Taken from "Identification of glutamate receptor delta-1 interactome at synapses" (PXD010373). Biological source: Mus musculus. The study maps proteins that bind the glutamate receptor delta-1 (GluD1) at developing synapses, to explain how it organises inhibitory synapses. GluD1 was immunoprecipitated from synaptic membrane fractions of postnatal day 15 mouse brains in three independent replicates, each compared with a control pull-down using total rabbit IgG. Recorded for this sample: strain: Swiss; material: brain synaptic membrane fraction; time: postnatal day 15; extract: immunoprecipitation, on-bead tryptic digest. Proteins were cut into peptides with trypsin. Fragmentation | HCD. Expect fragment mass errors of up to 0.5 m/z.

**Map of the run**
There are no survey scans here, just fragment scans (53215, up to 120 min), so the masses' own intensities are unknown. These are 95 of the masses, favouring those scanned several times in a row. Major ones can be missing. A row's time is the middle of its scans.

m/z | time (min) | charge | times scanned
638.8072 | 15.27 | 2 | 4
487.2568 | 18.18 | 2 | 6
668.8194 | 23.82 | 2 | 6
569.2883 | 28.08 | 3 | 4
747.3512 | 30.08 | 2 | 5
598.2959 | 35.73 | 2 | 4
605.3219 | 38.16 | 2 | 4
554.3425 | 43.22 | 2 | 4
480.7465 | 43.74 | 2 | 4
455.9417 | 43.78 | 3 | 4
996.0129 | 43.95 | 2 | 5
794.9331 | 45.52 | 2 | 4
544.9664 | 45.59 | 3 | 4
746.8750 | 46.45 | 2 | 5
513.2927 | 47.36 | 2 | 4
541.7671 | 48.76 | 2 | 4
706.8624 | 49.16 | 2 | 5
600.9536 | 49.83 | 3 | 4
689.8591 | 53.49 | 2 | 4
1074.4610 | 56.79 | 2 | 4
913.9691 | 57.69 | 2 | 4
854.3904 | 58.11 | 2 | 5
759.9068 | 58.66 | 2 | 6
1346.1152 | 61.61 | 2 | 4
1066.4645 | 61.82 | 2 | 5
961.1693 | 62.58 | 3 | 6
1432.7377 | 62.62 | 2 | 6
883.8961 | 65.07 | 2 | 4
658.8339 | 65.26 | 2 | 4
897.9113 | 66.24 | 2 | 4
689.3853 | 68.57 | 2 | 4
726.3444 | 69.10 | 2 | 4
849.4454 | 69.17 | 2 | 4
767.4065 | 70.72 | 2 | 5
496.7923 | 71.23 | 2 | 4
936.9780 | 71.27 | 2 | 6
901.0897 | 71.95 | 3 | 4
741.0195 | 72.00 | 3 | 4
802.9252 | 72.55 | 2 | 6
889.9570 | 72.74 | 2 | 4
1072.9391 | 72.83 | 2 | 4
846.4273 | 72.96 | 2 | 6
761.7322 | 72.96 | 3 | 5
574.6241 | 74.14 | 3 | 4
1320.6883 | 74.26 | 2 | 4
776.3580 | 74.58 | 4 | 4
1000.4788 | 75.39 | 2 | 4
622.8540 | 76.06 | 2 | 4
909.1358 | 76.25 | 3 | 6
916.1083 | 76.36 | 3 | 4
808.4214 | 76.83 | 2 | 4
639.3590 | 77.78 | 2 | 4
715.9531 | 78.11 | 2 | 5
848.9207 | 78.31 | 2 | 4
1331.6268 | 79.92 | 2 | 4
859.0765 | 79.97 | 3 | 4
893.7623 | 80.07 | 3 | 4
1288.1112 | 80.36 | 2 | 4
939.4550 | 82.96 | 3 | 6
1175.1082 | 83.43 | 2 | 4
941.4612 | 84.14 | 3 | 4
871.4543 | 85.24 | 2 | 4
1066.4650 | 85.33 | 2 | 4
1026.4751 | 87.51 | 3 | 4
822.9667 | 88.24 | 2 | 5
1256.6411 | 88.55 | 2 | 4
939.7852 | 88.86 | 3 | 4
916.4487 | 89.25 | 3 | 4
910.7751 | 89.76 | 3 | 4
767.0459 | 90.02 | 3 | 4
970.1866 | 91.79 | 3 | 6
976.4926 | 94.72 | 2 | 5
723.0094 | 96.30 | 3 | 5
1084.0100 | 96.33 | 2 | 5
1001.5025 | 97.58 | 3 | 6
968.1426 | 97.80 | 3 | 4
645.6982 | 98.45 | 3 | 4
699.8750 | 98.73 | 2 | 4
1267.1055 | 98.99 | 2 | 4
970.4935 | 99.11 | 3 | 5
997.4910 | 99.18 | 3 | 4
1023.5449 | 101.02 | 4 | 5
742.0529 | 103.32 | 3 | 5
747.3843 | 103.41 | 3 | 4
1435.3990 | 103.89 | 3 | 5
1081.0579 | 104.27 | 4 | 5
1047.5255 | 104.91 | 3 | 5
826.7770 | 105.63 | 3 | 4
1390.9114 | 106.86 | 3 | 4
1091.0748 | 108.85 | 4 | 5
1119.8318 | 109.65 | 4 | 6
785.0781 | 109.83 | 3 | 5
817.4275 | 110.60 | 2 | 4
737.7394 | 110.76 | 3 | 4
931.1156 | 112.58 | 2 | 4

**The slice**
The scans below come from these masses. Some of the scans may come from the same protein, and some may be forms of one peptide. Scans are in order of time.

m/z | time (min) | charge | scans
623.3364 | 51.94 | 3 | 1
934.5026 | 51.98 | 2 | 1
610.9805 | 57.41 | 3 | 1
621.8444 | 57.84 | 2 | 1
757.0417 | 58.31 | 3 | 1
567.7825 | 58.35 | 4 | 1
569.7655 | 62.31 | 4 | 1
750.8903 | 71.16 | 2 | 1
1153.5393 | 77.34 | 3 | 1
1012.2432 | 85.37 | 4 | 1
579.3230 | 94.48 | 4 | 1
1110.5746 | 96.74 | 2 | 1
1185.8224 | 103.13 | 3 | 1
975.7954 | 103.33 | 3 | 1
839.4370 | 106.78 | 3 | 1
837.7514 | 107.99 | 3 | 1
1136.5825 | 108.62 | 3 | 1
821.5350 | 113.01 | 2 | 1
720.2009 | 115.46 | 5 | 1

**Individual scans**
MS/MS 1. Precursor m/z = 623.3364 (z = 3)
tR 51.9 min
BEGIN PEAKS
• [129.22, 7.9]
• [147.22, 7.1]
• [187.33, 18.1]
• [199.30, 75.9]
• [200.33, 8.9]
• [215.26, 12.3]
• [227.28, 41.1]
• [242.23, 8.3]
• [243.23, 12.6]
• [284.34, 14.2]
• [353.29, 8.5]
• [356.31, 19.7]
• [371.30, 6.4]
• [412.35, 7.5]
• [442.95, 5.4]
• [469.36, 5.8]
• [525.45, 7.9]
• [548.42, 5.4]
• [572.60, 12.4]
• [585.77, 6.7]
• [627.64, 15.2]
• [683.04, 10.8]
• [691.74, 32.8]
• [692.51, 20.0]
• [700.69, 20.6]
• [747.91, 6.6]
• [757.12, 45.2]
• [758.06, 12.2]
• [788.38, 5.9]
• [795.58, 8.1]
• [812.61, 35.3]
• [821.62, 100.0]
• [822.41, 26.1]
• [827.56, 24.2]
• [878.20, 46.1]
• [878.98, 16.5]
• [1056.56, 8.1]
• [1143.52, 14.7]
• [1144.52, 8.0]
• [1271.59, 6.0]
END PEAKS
Likeliest peptide: ILELQQSGDMDILKHK
Estimated confidence: confident
Source protein: Glutamate receptor ionotropic, delta-2 (Grid2, Q61625)
Explained peaks: y14²⁺ 821.62, a2 199.30, y15²⁺ 878.20, y13²⁺ 757.12, b2 227.28, b7 812.61, y12²⁺ 700.69, b3 356.31, y11-H2O²⁺ 627.64, y10 1143.52, y2 284.34, y10²⁺ 572.60, y9³⁺ 353.29, y9 1056.56, b7-NH3 795.58, y10 isotope 1144.52, y1-H2O 129.22, y4 525.45, y3 412.35, y1 147.22, y15³⁺ 585.77, y13-H2O²⁺ 747.91, y11 1271.59, b4 469.36, y14³⁺ 548.42, y7²⁺ 442.95

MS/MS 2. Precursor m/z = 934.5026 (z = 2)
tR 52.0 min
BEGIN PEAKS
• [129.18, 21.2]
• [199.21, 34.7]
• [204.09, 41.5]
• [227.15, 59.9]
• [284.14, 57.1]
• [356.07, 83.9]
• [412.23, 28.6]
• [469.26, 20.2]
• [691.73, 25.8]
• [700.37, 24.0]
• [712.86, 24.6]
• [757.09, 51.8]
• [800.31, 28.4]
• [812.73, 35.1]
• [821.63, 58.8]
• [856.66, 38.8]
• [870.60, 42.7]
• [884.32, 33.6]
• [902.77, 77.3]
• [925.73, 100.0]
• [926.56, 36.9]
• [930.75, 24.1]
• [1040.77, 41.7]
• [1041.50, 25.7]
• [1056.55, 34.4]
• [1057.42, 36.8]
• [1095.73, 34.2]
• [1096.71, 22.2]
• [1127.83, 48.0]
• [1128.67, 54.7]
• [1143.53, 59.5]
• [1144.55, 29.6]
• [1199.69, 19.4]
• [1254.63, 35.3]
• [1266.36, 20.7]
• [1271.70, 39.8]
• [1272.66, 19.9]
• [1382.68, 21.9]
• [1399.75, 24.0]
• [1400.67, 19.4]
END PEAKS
The same neutral mass as scan 1, in a different charge state and at about the same time. Recurring here: scan 1's y2, y3, y9, y10, y11, y12²⁺, y13²⁺ and y14²⁺.
Likeliest peptide: ILELQQSGDMDILKHK
Estimated confidence: confident
Source protein: Glutamate receptor ionotropic, delta-2 (Grid2, Q61625)
Explained peaks: precursor-H2O²⁺ 925.73, b3 356.07, b2 227.15, y10 1143.53, y14²⁺ 821.63, y2 284.14, y13²⁺ 757.09, y11 1271.70, y11-NH3 1254.63, a2 199.21, y9 1056.55, y7 884.32, y10 isotope 1144.55, y3 412.23, y12²⁺ 700.37, y12 1399.75, y12-NH3 1382.68, y1-H2O 129.18, b4 469.26, y11 isotope 1272.66, y12 isotope 1400.67

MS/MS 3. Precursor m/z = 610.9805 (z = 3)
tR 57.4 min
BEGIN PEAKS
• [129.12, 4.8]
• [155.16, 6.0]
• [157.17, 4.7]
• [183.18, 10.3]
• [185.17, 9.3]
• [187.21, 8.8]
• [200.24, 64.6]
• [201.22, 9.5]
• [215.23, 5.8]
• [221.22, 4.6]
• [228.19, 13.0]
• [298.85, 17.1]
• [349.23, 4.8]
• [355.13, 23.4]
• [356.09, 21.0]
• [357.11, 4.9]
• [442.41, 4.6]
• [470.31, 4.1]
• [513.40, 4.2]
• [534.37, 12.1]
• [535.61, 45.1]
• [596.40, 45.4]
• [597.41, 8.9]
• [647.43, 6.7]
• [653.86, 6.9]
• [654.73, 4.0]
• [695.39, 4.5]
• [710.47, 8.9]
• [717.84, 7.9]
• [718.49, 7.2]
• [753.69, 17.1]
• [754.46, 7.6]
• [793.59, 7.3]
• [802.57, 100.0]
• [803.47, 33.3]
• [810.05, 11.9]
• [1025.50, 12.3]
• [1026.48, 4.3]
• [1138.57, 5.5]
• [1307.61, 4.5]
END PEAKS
Likeliest peptide: NLPSLGDNEMLIGKSDK
Estimated confidence: fairly confident
Source protein: Solute carrier family 7 member 14 (Slc7a14, Q8BXR1)
Explained peaks: y15²⁺ 802.57, a2 200.24, y15³⁺ 535.61, y14²⁺ 753.69, b2 228.19, y5 534.37, y13²⁺ 710.47, y12²⁺ 653.86, y6 647.43, y1-H2O 129.12, y3 349.23

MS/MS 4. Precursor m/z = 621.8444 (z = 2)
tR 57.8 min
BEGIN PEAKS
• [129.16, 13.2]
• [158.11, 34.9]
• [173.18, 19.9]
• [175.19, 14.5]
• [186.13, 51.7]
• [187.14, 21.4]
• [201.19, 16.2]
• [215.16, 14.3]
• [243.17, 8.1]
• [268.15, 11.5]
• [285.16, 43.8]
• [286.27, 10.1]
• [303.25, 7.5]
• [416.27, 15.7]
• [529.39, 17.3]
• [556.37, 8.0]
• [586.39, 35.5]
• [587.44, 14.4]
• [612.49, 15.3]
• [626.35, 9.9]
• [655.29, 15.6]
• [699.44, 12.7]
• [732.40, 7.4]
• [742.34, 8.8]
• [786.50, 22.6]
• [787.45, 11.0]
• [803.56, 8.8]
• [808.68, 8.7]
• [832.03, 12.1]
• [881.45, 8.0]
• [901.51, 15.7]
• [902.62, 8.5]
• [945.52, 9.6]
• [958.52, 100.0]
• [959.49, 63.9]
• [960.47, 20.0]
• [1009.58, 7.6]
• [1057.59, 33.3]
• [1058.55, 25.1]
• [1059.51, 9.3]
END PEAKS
Likeliest peptide: NAVGDSLGILQR
Estimated confidence: confident
Source protein: Vesicular glutamate transporter 3 (Slc17a8, Q8BFU8)
Explained peaks: y9 958.52, y9 isotope 959.49, b2 186.13, b3 285.16, y5 586.39, a2 158.11, y10 1057.59, y10 isotope 1058.55, y7 786.50, y4 529.39, y8 901.51, y3 416.27, y1 175.19, y5 isotope 587.44, y6 699.44, b3-NH3 268.15, y7 isotope 787.45, y8 isotope 902.62, y2 303.25

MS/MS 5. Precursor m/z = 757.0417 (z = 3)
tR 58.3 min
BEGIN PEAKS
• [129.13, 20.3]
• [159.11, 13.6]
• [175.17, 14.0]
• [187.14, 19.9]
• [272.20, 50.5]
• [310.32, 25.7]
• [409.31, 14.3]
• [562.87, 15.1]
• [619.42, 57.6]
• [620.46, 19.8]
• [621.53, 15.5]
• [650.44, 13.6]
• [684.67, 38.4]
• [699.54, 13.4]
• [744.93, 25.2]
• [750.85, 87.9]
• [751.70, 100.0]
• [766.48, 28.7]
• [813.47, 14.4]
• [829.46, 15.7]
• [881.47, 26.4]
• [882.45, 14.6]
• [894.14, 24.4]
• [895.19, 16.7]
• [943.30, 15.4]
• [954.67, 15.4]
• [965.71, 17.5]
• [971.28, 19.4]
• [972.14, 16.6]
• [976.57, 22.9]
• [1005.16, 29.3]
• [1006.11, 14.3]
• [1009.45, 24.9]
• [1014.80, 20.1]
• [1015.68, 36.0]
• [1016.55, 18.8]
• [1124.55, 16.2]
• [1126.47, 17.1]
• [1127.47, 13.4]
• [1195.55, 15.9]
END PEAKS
Likeliest peptide: QMSEKLNELADQDFPLHPR selected as M+1
Estimated confidence: confident
Source protein: Tripartite motif-containing protein 2 (Trim2, Q9ESN6)
Explained peaks: b13²⁺ 751.70, precursor-H2O³⁺ 750.85, y5 619.42, y2 272.20, y17²⁺ 1005.16, y6 766.48, y7 881.47, y5²⁺ 310.32, y8 1009.45, y5 isotope 620.46, y9 1124.55, y10 1195.55, y9²⁺ 562.87, y7 isotope 882.45, b7-H2O 813.47, y3 409.31, y1 175.17

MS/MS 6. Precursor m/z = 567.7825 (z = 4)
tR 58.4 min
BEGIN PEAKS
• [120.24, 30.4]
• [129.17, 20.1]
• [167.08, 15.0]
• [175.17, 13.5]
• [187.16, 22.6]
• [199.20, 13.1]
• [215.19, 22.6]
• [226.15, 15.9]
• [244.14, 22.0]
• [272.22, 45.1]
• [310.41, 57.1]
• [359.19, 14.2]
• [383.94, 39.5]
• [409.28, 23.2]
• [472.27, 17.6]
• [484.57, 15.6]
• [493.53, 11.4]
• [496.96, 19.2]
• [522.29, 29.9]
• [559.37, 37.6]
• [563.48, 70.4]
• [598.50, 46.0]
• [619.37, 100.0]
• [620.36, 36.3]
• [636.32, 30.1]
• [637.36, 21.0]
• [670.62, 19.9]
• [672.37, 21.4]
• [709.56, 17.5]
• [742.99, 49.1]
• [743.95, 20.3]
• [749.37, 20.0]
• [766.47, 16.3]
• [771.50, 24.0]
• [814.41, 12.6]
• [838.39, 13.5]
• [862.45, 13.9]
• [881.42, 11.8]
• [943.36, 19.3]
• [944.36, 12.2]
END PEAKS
Likeliest peptide: QMSEKLNELADQDFPLHPR
Estimated confidence: confident
Source protein: Tripartite motif-containing protein 2 (Trim2, Q9ESN6)
Explained peaks: y5 619.37, y5²⁺ 310.41, b13-H2O²⁺ 742.99, y10²⁺ 598.50, y2 272.22, y6²⁺ 383.94, y5 isotope 620.36, F immonium 120.24, y4 522.29, y3 409.28, y6-NH3 749.37, y17³⁺ 670.62, b8-NH3 943.36, y6 766.47, b6²⁺ 359.19, y1 175.17, b7-NH3 814.41, b8-NH3 isotope 944.36, y7 881.42

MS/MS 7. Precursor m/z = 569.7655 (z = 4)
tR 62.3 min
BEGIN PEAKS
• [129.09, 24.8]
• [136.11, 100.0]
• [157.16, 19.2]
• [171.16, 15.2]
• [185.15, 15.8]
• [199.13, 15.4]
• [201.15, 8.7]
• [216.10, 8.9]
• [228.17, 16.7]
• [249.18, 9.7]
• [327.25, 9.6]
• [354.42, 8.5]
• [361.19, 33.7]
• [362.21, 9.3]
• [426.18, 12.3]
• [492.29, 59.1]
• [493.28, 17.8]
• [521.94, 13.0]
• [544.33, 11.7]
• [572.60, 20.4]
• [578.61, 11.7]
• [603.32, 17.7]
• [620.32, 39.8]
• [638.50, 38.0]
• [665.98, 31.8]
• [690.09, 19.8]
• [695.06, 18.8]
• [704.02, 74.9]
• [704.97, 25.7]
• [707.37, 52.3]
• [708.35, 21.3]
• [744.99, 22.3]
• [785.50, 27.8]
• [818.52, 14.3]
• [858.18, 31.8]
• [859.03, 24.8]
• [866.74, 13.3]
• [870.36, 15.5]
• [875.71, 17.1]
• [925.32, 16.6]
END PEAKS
Likeliest peptide: MKGLNPFERDSMYSQMWR
Estimated confidence: confident
Source protein: Glutamate receptor ionotropic, delta-2 (Grid2, Q61625)
Explained peaks: Y immonium 136.11, b12²⁺ 704.02, y3 492.29, y5 707.37, y4 620.32, b11²⁺ 638.50, y2 361.19, b13²⁺ 785.50, y11²⁺ 744.99, y5 isotope 708.35, y1-H2O 157.16, b12-H2O²⁺ 695.06, y3 isotope 493.28, y4-NH3 603.32, y6 870.36, y12²⁺ 818.52, y13²⁺ 866.74, b11³⁺ 426.18, y13³⁺ 578.61, b5 544.33, y2 isotope 362.21, y5²⁺ 354.42

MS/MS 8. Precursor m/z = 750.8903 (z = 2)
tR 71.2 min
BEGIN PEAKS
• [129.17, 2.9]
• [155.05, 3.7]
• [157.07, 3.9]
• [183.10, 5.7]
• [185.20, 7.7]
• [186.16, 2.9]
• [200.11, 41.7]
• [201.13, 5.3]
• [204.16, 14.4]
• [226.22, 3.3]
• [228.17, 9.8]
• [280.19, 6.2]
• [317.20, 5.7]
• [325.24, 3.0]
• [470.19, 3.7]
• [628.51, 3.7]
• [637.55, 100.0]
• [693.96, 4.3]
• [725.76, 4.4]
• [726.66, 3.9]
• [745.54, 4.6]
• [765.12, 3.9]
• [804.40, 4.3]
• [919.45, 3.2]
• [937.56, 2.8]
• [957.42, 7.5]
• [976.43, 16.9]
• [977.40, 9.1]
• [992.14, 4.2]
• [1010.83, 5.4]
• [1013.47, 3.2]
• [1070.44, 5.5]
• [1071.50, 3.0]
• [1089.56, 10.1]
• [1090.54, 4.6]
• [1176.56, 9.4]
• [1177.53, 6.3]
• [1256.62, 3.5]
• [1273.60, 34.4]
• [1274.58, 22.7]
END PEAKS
Relative to scan 3, the neutral mass is about 330.15 Da lighter. Recurring here: scan 3's b2. Moved by the same mass, divided by the ion's charge: that scan's y5 to 204.16 (y2 here), y6 to 317.20 (y3 here), y15²⁺ to 637.55 (y12²⁺ here).
Likeliest peptide: NLPSLGDNEMLIGK
Estimated confidence: confident
Source protein: Solute carrier family 7 member 14 (Slc7a14, Q8BXR1)
Explained peaks: y12²⁺ 637.55, a2 200.11, y12 1273.60, y12 isotope 1274.58, y9 976.43, y2 204.16, y10 1089.56, b2 228.17, y11 1176.56, y9 isotope 977.40, y11 isotope 1177.53, y3 317.20, y10 isotope 1090.54, y7 804.40, y13²⁺ 693.96, y12-NH3 1256.62, y8 919.45, b3 325.24, y1-H2O 129.17

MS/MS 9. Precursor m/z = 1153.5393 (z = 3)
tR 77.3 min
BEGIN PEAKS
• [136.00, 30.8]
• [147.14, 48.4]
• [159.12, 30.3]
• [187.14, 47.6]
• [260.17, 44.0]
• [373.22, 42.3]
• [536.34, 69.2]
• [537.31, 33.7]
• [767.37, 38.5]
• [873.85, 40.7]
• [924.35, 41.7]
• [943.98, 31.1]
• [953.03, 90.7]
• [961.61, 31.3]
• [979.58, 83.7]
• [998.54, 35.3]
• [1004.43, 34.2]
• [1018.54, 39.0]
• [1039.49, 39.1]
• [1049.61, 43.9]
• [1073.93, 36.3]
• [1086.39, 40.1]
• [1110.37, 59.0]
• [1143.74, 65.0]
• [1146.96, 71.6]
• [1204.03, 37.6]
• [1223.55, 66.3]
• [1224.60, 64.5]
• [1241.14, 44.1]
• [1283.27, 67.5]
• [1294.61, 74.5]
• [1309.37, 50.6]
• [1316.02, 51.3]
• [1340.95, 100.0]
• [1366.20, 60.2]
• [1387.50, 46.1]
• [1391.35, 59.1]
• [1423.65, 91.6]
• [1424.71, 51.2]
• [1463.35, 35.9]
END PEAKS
Likeliest peptide: SAYNVNHPNYGTVDMTTGIEADESENIYLIK
Estimated confidence: fairly confident
Source protein: Solute carrier family 7 member 14 (Slc7a14, Q8BXR1)
Explained peaks: y12 1423.65, b18-H2O²⁺ 953.03, y8 979.58, y11 1294.61, y4 536.34, y10 1223.55, y10 isotope 1224.60, y12 isotope 1424.71, y1 147.14, y3²⁺ 187.14, y2 260.17, y3 373.22, b19²⁺ 1018.54, Y immonium 136.00, b2 159.12

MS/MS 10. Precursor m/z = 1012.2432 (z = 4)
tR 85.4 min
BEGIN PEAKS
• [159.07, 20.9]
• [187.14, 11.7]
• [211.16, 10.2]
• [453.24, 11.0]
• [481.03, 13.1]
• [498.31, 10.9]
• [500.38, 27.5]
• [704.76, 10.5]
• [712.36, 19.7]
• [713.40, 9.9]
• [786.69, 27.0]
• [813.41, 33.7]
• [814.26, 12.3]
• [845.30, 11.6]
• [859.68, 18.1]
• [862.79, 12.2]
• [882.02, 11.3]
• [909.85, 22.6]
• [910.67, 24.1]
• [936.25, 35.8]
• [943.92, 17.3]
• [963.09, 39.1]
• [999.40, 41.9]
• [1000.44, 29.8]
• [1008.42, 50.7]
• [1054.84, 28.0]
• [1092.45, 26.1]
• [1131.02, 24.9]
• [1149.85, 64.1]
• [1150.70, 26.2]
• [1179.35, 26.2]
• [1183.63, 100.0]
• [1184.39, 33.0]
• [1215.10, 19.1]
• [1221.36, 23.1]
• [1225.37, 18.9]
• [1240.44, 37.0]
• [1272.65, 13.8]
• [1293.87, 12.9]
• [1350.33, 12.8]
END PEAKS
Likeliest peptide: GGVNGLTGDLEFGENGGNPNVHFEILGTNYGEELGRGVR selected as M+1
Estimated confidence: leaning
Source protein: Glutamate receptor ionotropic, delta-2 (Grid2, Q61625), if the peptide is right
Explained peaks: y33³⁺ 1183.63, y32³⁺ 1149.85, y29³⁺ 1054.84, y21³⁺ or y7 786.69, y21²⁺ 1179.35, y30³⁺ 1092.45, y20²⁺ or y31³⁺ 1131.02, y34³⁺ 1221.36, y25²⁺ 1350.33, y24³⁺ 862.79, y16²⁺ 882.02, b6 498.31

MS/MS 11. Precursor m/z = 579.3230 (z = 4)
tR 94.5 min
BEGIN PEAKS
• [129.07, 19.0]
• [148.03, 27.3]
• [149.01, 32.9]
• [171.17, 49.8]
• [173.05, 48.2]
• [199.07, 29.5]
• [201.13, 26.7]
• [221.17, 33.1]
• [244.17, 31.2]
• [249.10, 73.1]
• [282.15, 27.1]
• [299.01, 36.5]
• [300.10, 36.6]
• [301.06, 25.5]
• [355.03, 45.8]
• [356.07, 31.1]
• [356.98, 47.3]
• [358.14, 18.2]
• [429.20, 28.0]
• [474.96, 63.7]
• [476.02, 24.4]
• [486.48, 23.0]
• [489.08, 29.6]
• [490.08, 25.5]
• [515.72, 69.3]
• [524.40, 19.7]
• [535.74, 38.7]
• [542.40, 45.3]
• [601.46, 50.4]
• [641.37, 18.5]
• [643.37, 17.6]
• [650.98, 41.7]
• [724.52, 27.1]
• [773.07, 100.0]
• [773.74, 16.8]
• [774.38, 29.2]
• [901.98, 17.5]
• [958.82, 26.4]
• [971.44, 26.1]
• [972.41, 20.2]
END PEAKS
Likeliest peptide: VVTVLEEPFVMVSENVLGKPK
Estimated confidence: confident
Source protein: Glutamate receptor ionotropic, delta-2 (Grid2, Q61625)
Explained peaks: y14²⁺ 773.07, y14³⁺ 515.72, y11²⁺ 601.46, a2 171.17, y5 542.40, y12²⁺ 650.98, y10²⁺ 535.74, b3 300.10, y2 244.17, b2 199.07, y4 429.20, b3-H2O 282.15, y13²⁺ 724.52, y17²⁺ 958.82, y9 971.44, y9²⁺ 486.48, y9 isotope 972.41, y1-H2O 129.07, y6 or b6 641.37, y16²⁺ 901.98

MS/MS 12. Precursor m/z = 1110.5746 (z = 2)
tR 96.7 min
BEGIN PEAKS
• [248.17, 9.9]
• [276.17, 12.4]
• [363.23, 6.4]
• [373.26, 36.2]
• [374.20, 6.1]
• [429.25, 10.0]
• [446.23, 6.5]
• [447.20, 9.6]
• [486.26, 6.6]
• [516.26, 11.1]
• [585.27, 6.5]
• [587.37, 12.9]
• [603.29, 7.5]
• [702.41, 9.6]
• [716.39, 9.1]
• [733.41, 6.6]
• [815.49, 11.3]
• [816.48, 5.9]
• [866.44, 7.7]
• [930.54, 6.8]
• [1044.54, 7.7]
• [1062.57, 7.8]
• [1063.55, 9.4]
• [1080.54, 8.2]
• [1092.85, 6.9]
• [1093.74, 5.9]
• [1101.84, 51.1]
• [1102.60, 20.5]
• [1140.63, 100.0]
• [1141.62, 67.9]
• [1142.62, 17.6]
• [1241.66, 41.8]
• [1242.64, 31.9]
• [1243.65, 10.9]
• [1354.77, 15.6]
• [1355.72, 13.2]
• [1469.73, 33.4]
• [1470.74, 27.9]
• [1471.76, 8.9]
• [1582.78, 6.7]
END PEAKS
Likeliest peptide: QFSTSSIDLTPLDIDTLPTR
Estimated confidence: confident
Source protein: Glutamate receptor ionotropic, delta-2 (Grid2, Q61625)
Explained peaks: y10 1140.63, y10 isotope 1141.62, precursor-H2O²⁺ 1101.84, y11 1241.66, y3 373.26, y13 1469.73, y11 isotope 1242.64, y13 isotope 1470.74, y12 1354.77, y12 isotope 1355.72, y5 587.37, b2 or y2 276.17, y7 815.49, a2 248.17, y6 702.41, b4-NH3 447.20, b10-NH3 1063.55, b10 1080.54, b10-H2O 1062.57, b8 866.44, y8 930.54, y14 1582.78, b7-H2O 733.41, y4 486.26, b4-H2O 446.23, b3 363.23, y3 isotope 374.20, y7 isotope 816.48

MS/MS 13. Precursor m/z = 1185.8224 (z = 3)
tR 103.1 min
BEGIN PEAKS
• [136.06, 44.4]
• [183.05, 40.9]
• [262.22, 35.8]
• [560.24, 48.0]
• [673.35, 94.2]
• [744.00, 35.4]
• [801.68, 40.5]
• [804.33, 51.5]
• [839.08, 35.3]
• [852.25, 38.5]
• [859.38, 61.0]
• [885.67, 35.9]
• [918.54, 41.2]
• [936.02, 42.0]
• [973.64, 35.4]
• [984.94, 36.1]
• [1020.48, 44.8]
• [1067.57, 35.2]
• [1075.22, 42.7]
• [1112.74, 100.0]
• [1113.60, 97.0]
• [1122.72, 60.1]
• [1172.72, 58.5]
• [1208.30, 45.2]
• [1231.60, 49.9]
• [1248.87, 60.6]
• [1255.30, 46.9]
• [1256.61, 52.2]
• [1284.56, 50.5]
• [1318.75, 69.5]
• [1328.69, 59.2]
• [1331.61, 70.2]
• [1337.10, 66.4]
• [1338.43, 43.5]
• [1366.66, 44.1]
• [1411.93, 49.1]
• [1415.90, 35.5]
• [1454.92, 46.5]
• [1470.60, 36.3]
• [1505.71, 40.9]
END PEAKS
Likeliest peptide: YDVDDPFSVEEGFSYATEGESQEDWGGPAEDK
Estimated confidence: tentative
Source protein: Solute carrier family 7 member 14 (Slc7a14, Q8BXR1), if the peptide is right
Explained peaks: y7 673.35, y12 1318.75, y8 859.38, y11 1231.60, Y immonium 136.06, b7 852.25, b26²⁺ 1470.60, y18²⁺ 984.94, y2 262.22

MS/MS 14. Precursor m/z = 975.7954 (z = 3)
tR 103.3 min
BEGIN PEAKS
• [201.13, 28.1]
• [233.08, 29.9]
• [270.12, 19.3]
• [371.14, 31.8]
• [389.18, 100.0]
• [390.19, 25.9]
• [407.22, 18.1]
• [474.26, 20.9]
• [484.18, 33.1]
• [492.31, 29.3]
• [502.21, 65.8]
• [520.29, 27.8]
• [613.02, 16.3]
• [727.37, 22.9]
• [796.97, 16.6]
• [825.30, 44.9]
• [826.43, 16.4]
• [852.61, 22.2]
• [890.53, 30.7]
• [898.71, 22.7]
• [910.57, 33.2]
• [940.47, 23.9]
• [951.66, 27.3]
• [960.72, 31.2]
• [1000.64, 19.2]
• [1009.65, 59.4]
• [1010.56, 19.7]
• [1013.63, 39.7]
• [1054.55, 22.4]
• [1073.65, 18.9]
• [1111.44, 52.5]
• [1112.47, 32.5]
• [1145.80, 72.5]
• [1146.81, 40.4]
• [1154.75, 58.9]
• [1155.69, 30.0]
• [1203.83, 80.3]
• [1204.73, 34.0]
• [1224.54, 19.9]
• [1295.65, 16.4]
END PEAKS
Likeliest peptide: TMSSIPYQPTPTLGLNLGNDPDRGTS[+79.9663]I
Estimated confidence: leaning
Other contenders: TMSSIPYQPTPTLGLNLGNDPDRGT[+79.9663]SI - doubtful
These differ only in where the modification sits.
Source protein: Glutamate receptor ionotropic, delta-2 (Grid2, Q61625)
Explained peaks (top candidate): b4-H2O 389.18, y22²⁺ 1203.83, b5-H2O 502.21, y19²⁺ 1009.65, y22-H3PO4²⁺ or y21²⁺ 1154.75, y10 1111.44, y7 825.30, y17²⁺ 910.57, y10 isotope 1112.47, y19-H3PO4²⁺ or y18²⁺ 960.72, b2 233.08, a5 492.31, y2-H3PO4 201.13, b5 520.29, b4-H2O isotope 390.19, y8 940.47, y7-H3PO4 727.37, y9 1054.55, y11 1224.54, y19-H2O²⁺ 1000.64, y20²⁺ 1073.65, b4 407.22, y7 isotope 826.43, y11²⁺ 613.02

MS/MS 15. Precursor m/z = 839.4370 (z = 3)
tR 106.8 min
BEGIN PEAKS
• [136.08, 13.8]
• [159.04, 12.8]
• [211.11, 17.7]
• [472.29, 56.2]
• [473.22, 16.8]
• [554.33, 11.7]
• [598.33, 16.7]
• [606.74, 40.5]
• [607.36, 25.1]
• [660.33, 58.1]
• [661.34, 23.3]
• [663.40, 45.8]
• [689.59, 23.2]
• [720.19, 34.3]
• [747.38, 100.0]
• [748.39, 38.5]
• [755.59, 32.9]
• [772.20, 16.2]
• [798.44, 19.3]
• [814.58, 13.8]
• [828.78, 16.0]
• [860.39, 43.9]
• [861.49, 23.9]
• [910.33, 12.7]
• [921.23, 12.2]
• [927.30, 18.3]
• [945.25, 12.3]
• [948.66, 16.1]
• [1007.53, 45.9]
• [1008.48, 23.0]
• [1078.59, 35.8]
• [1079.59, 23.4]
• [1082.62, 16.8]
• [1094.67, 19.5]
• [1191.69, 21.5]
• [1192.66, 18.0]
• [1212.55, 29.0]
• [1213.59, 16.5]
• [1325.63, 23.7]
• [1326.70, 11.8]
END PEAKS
Likeliest peptide: RNAVLDEANNDILAFLSGMPVTR
Estimated confidence: confident
Source protein: Diacylglycerol lipase-alpha (Dagla, Q6WQJ1)
Explained peaks: y7 747.38, y6 660.33, y4 472.29, y9 1007.53, b12²⁺ 663.40, y8 860.39, b11²⁺ 606.74, y7 isotope 748.39, y10 1078.59, b13²⁺ 720.19, b14²⁺ 755.59, b11 1212.55, y8 isotope 861.49, b12 1325.63, y10 isotope 1079.59, y6 isotope 661.34, y9 isotope 1008.48, y11 1191.69, b7 798.44, y11 isotope 1192.66, y4 isotope 473.22, b11 isotope 1213.59, b18-H2O²⁺ 948.66, b15²⁺ 828.78, b2²⁺ 136.08, b12 isotope 1326.70, b5 554.33

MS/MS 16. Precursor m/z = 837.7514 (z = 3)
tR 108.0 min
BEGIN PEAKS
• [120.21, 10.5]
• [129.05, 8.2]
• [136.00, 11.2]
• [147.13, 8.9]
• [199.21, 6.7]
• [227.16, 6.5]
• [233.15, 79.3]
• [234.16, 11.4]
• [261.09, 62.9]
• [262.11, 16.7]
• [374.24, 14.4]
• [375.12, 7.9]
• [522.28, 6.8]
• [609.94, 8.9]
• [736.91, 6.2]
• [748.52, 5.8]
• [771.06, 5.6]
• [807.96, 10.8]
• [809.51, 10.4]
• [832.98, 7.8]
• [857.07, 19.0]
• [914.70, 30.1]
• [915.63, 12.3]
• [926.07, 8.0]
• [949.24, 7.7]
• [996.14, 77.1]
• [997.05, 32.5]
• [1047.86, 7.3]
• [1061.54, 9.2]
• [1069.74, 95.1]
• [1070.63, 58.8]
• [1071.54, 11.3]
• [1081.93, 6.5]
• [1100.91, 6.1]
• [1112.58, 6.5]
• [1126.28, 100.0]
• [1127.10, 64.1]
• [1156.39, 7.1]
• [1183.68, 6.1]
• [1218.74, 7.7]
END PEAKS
Likeliest peptide: FIIFYDSEYDIRGIQEFLDK
Estimated confidence: confident
Source protein: Glutamate receptor ionotropic, delta-2 (Grid2, Q61625)
Explained peaks: y18²⁺ 1126.28, y17²⁺ 1069.74, a2 233.15, y16²⁺ 996.14, b2 261.09, y15²⁺ 914.70, y14²⁺ 857.07, y2 262.11, b3 374.24, Y immonium 136.00, y10²⁺ 609.94, y1 147.13, y1-H2O 129.05, y10 1218.74, y4 522.28

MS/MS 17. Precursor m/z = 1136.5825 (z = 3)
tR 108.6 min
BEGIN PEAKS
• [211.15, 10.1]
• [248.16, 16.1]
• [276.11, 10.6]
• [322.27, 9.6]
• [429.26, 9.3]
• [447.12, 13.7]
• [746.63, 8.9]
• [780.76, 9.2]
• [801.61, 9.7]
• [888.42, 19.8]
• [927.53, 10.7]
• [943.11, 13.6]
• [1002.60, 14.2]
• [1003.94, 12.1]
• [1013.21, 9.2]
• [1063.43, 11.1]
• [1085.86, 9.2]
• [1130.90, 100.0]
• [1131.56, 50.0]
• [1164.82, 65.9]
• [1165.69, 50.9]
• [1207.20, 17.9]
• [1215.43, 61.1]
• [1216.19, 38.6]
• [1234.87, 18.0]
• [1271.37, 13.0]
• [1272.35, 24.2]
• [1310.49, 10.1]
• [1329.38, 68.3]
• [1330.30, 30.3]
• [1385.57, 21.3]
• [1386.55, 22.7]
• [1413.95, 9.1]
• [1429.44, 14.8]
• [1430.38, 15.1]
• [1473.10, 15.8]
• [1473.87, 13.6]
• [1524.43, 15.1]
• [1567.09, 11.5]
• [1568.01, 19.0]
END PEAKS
Likeliest peptide: QFSTSSIDLTPLDIDTLPTRQALEQISDFR
Estimated confidence: fairly confident
Source protein: Glutamate receptor ionotropic, delta-2 (Grid2, Q61625)
Explained peaks: precursor-H2O³⁺ 1130.90, y23²⁺ 1329.38, y20²⁺ 1164.82, y21²⁺ 1215.43, b25²⁺ 1386.55, y24²⁺ 1385.57, y15²⁺ 888.42, a2 248.16, y26²⁺ 1473.10, y25²⁺ 1429.44, b4-NH3 447.12, y28²⁺ 1567.09, b10-NH3 1063.43, b2 276.11, y2 322.27, y13²⁺ 780.76

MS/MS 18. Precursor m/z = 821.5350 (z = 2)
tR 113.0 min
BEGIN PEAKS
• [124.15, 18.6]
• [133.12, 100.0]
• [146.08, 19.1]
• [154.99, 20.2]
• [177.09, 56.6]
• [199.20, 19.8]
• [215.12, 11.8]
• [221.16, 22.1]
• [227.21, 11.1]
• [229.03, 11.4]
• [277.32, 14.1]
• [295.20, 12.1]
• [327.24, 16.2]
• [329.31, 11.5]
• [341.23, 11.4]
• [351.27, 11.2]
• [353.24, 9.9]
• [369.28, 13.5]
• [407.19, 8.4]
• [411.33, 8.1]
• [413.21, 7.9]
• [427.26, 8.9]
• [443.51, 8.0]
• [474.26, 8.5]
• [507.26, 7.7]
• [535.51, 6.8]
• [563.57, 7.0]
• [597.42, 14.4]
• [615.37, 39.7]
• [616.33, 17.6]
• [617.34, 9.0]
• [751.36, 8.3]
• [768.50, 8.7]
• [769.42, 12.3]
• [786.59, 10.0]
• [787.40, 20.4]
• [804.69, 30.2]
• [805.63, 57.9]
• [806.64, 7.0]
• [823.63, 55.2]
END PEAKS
Likeliest peptide: no reliable match

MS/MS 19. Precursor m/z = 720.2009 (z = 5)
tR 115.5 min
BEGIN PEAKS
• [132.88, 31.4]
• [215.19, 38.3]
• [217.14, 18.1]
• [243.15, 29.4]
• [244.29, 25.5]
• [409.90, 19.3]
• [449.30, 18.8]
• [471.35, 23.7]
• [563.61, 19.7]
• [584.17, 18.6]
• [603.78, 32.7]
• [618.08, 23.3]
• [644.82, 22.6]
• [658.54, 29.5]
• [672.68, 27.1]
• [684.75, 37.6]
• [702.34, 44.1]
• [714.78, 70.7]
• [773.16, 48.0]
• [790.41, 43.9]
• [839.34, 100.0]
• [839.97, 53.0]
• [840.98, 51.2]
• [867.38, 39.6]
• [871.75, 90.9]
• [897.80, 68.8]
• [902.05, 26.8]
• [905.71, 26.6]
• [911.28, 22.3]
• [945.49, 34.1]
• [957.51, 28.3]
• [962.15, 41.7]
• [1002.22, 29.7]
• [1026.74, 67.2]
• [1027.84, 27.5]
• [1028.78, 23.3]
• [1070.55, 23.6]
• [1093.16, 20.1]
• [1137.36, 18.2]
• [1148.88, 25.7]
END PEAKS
Likeliest peptide: LENNMRGVVLRVVTVLEEPFVMVSENVLGKPK selected as M+1
Estimated confidence: fairly confident
Source protein: Glutamate receptor ionotropic, delta-2 (Grid2, Q61625)
Explained peaks: b16²⁺ 897.80, b18²⁺ 1026.74, y14²⁺ 773.16, b17²⁺ 962.15, a2 or y4²⁺ 215.19, b18³⁺ 684.75, b2 243.15, y18³⁺ 672.68, y16²⁺ 902.05, b20²⁺ or y21-H2O²⁺ 1148.88, b4 471.35, y10 1070.55, b10²⁺ 563.61, b5-H2O 584.17

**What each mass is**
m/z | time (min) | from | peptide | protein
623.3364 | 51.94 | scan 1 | ILELQQSGDMDILKHK | Grid2
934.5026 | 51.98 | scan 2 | ILELQQSGDMDILKHK | Grid2
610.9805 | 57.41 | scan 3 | NLPSLGDNEMLIGKSDK | Slc7a14
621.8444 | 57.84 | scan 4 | NAVGDSLGILQR | Slc17a8
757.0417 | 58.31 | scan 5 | QMSEKLNELADQDFPLHPR selected as M+1 | Trim2
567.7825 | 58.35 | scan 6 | QMSEKLNELADQDFPLHPR | Trim2
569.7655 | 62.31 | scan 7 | MKGLNPFERDSMYSQMWR | Grid2
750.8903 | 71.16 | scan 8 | NLPSLGDNEMLIGK | Slc7a14
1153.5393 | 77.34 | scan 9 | SAYNVNHPNYGTVDMTTGIEADESENIYLIK | Slc7a14
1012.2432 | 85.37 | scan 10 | GGVNGLTGDLEFGENGGNPNVHFEILGTNYGEELGRGVR selected as M+1 (uncertain) | Grid2, if the peptide is right
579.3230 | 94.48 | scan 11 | VVTVLEEPFVMVSENVLGKPK | Grid2
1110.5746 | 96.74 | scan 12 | QFSTSSIDLTPLDIDTLPTR | Grid2
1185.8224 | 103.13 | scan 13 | YDVDDPFSVEEGFSYATEGESQEDWGGPAEDK (uncertain) | Slc7a14, if the peptide is right
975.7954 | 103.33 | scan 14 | TMSSIPYQPTPTLGLNLGNDPDRGTS[+79.9663]I (site uncertain) | Grid2
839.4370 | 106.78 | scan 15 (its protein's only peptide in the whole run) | RNAVLDEANNDILAFLSGMPVTR | Dagla (rests on one peptide)
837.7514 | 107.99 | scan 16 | FIIFYDSEYDIRGIQEFLDK | Grid2
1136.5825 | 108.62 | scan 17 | QFSTSSIDLTPLDIDTLPTRQALEQISDFR | Grid2
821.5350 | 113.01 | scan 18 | unknown | -
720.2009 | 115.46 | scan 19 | LENNMRGVVLRVVTVLEEPFVMVSENVLGKPK selected as M+1 | Grid2

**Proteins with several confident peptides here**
- Scans 1, 2, 7, 11, 12, 14, 16, 17 and 19: 8 peptides of Glutamate receptor ionotropic, delta-2 (Grid2, Q61625). These scans cover residues 168-187, 434-465, 693-710, 788-803, 894-923 and 981-1007 of its 1007 residues. Scan 10 may belong here too.
- Scans 3, 8 and 9: 3 peptides of Solute carrier family 7 member 14 (Slc7a14, Q8BXR1). These scans cover residues 485-532 of its 771 residues. Scan 13 may belong here too.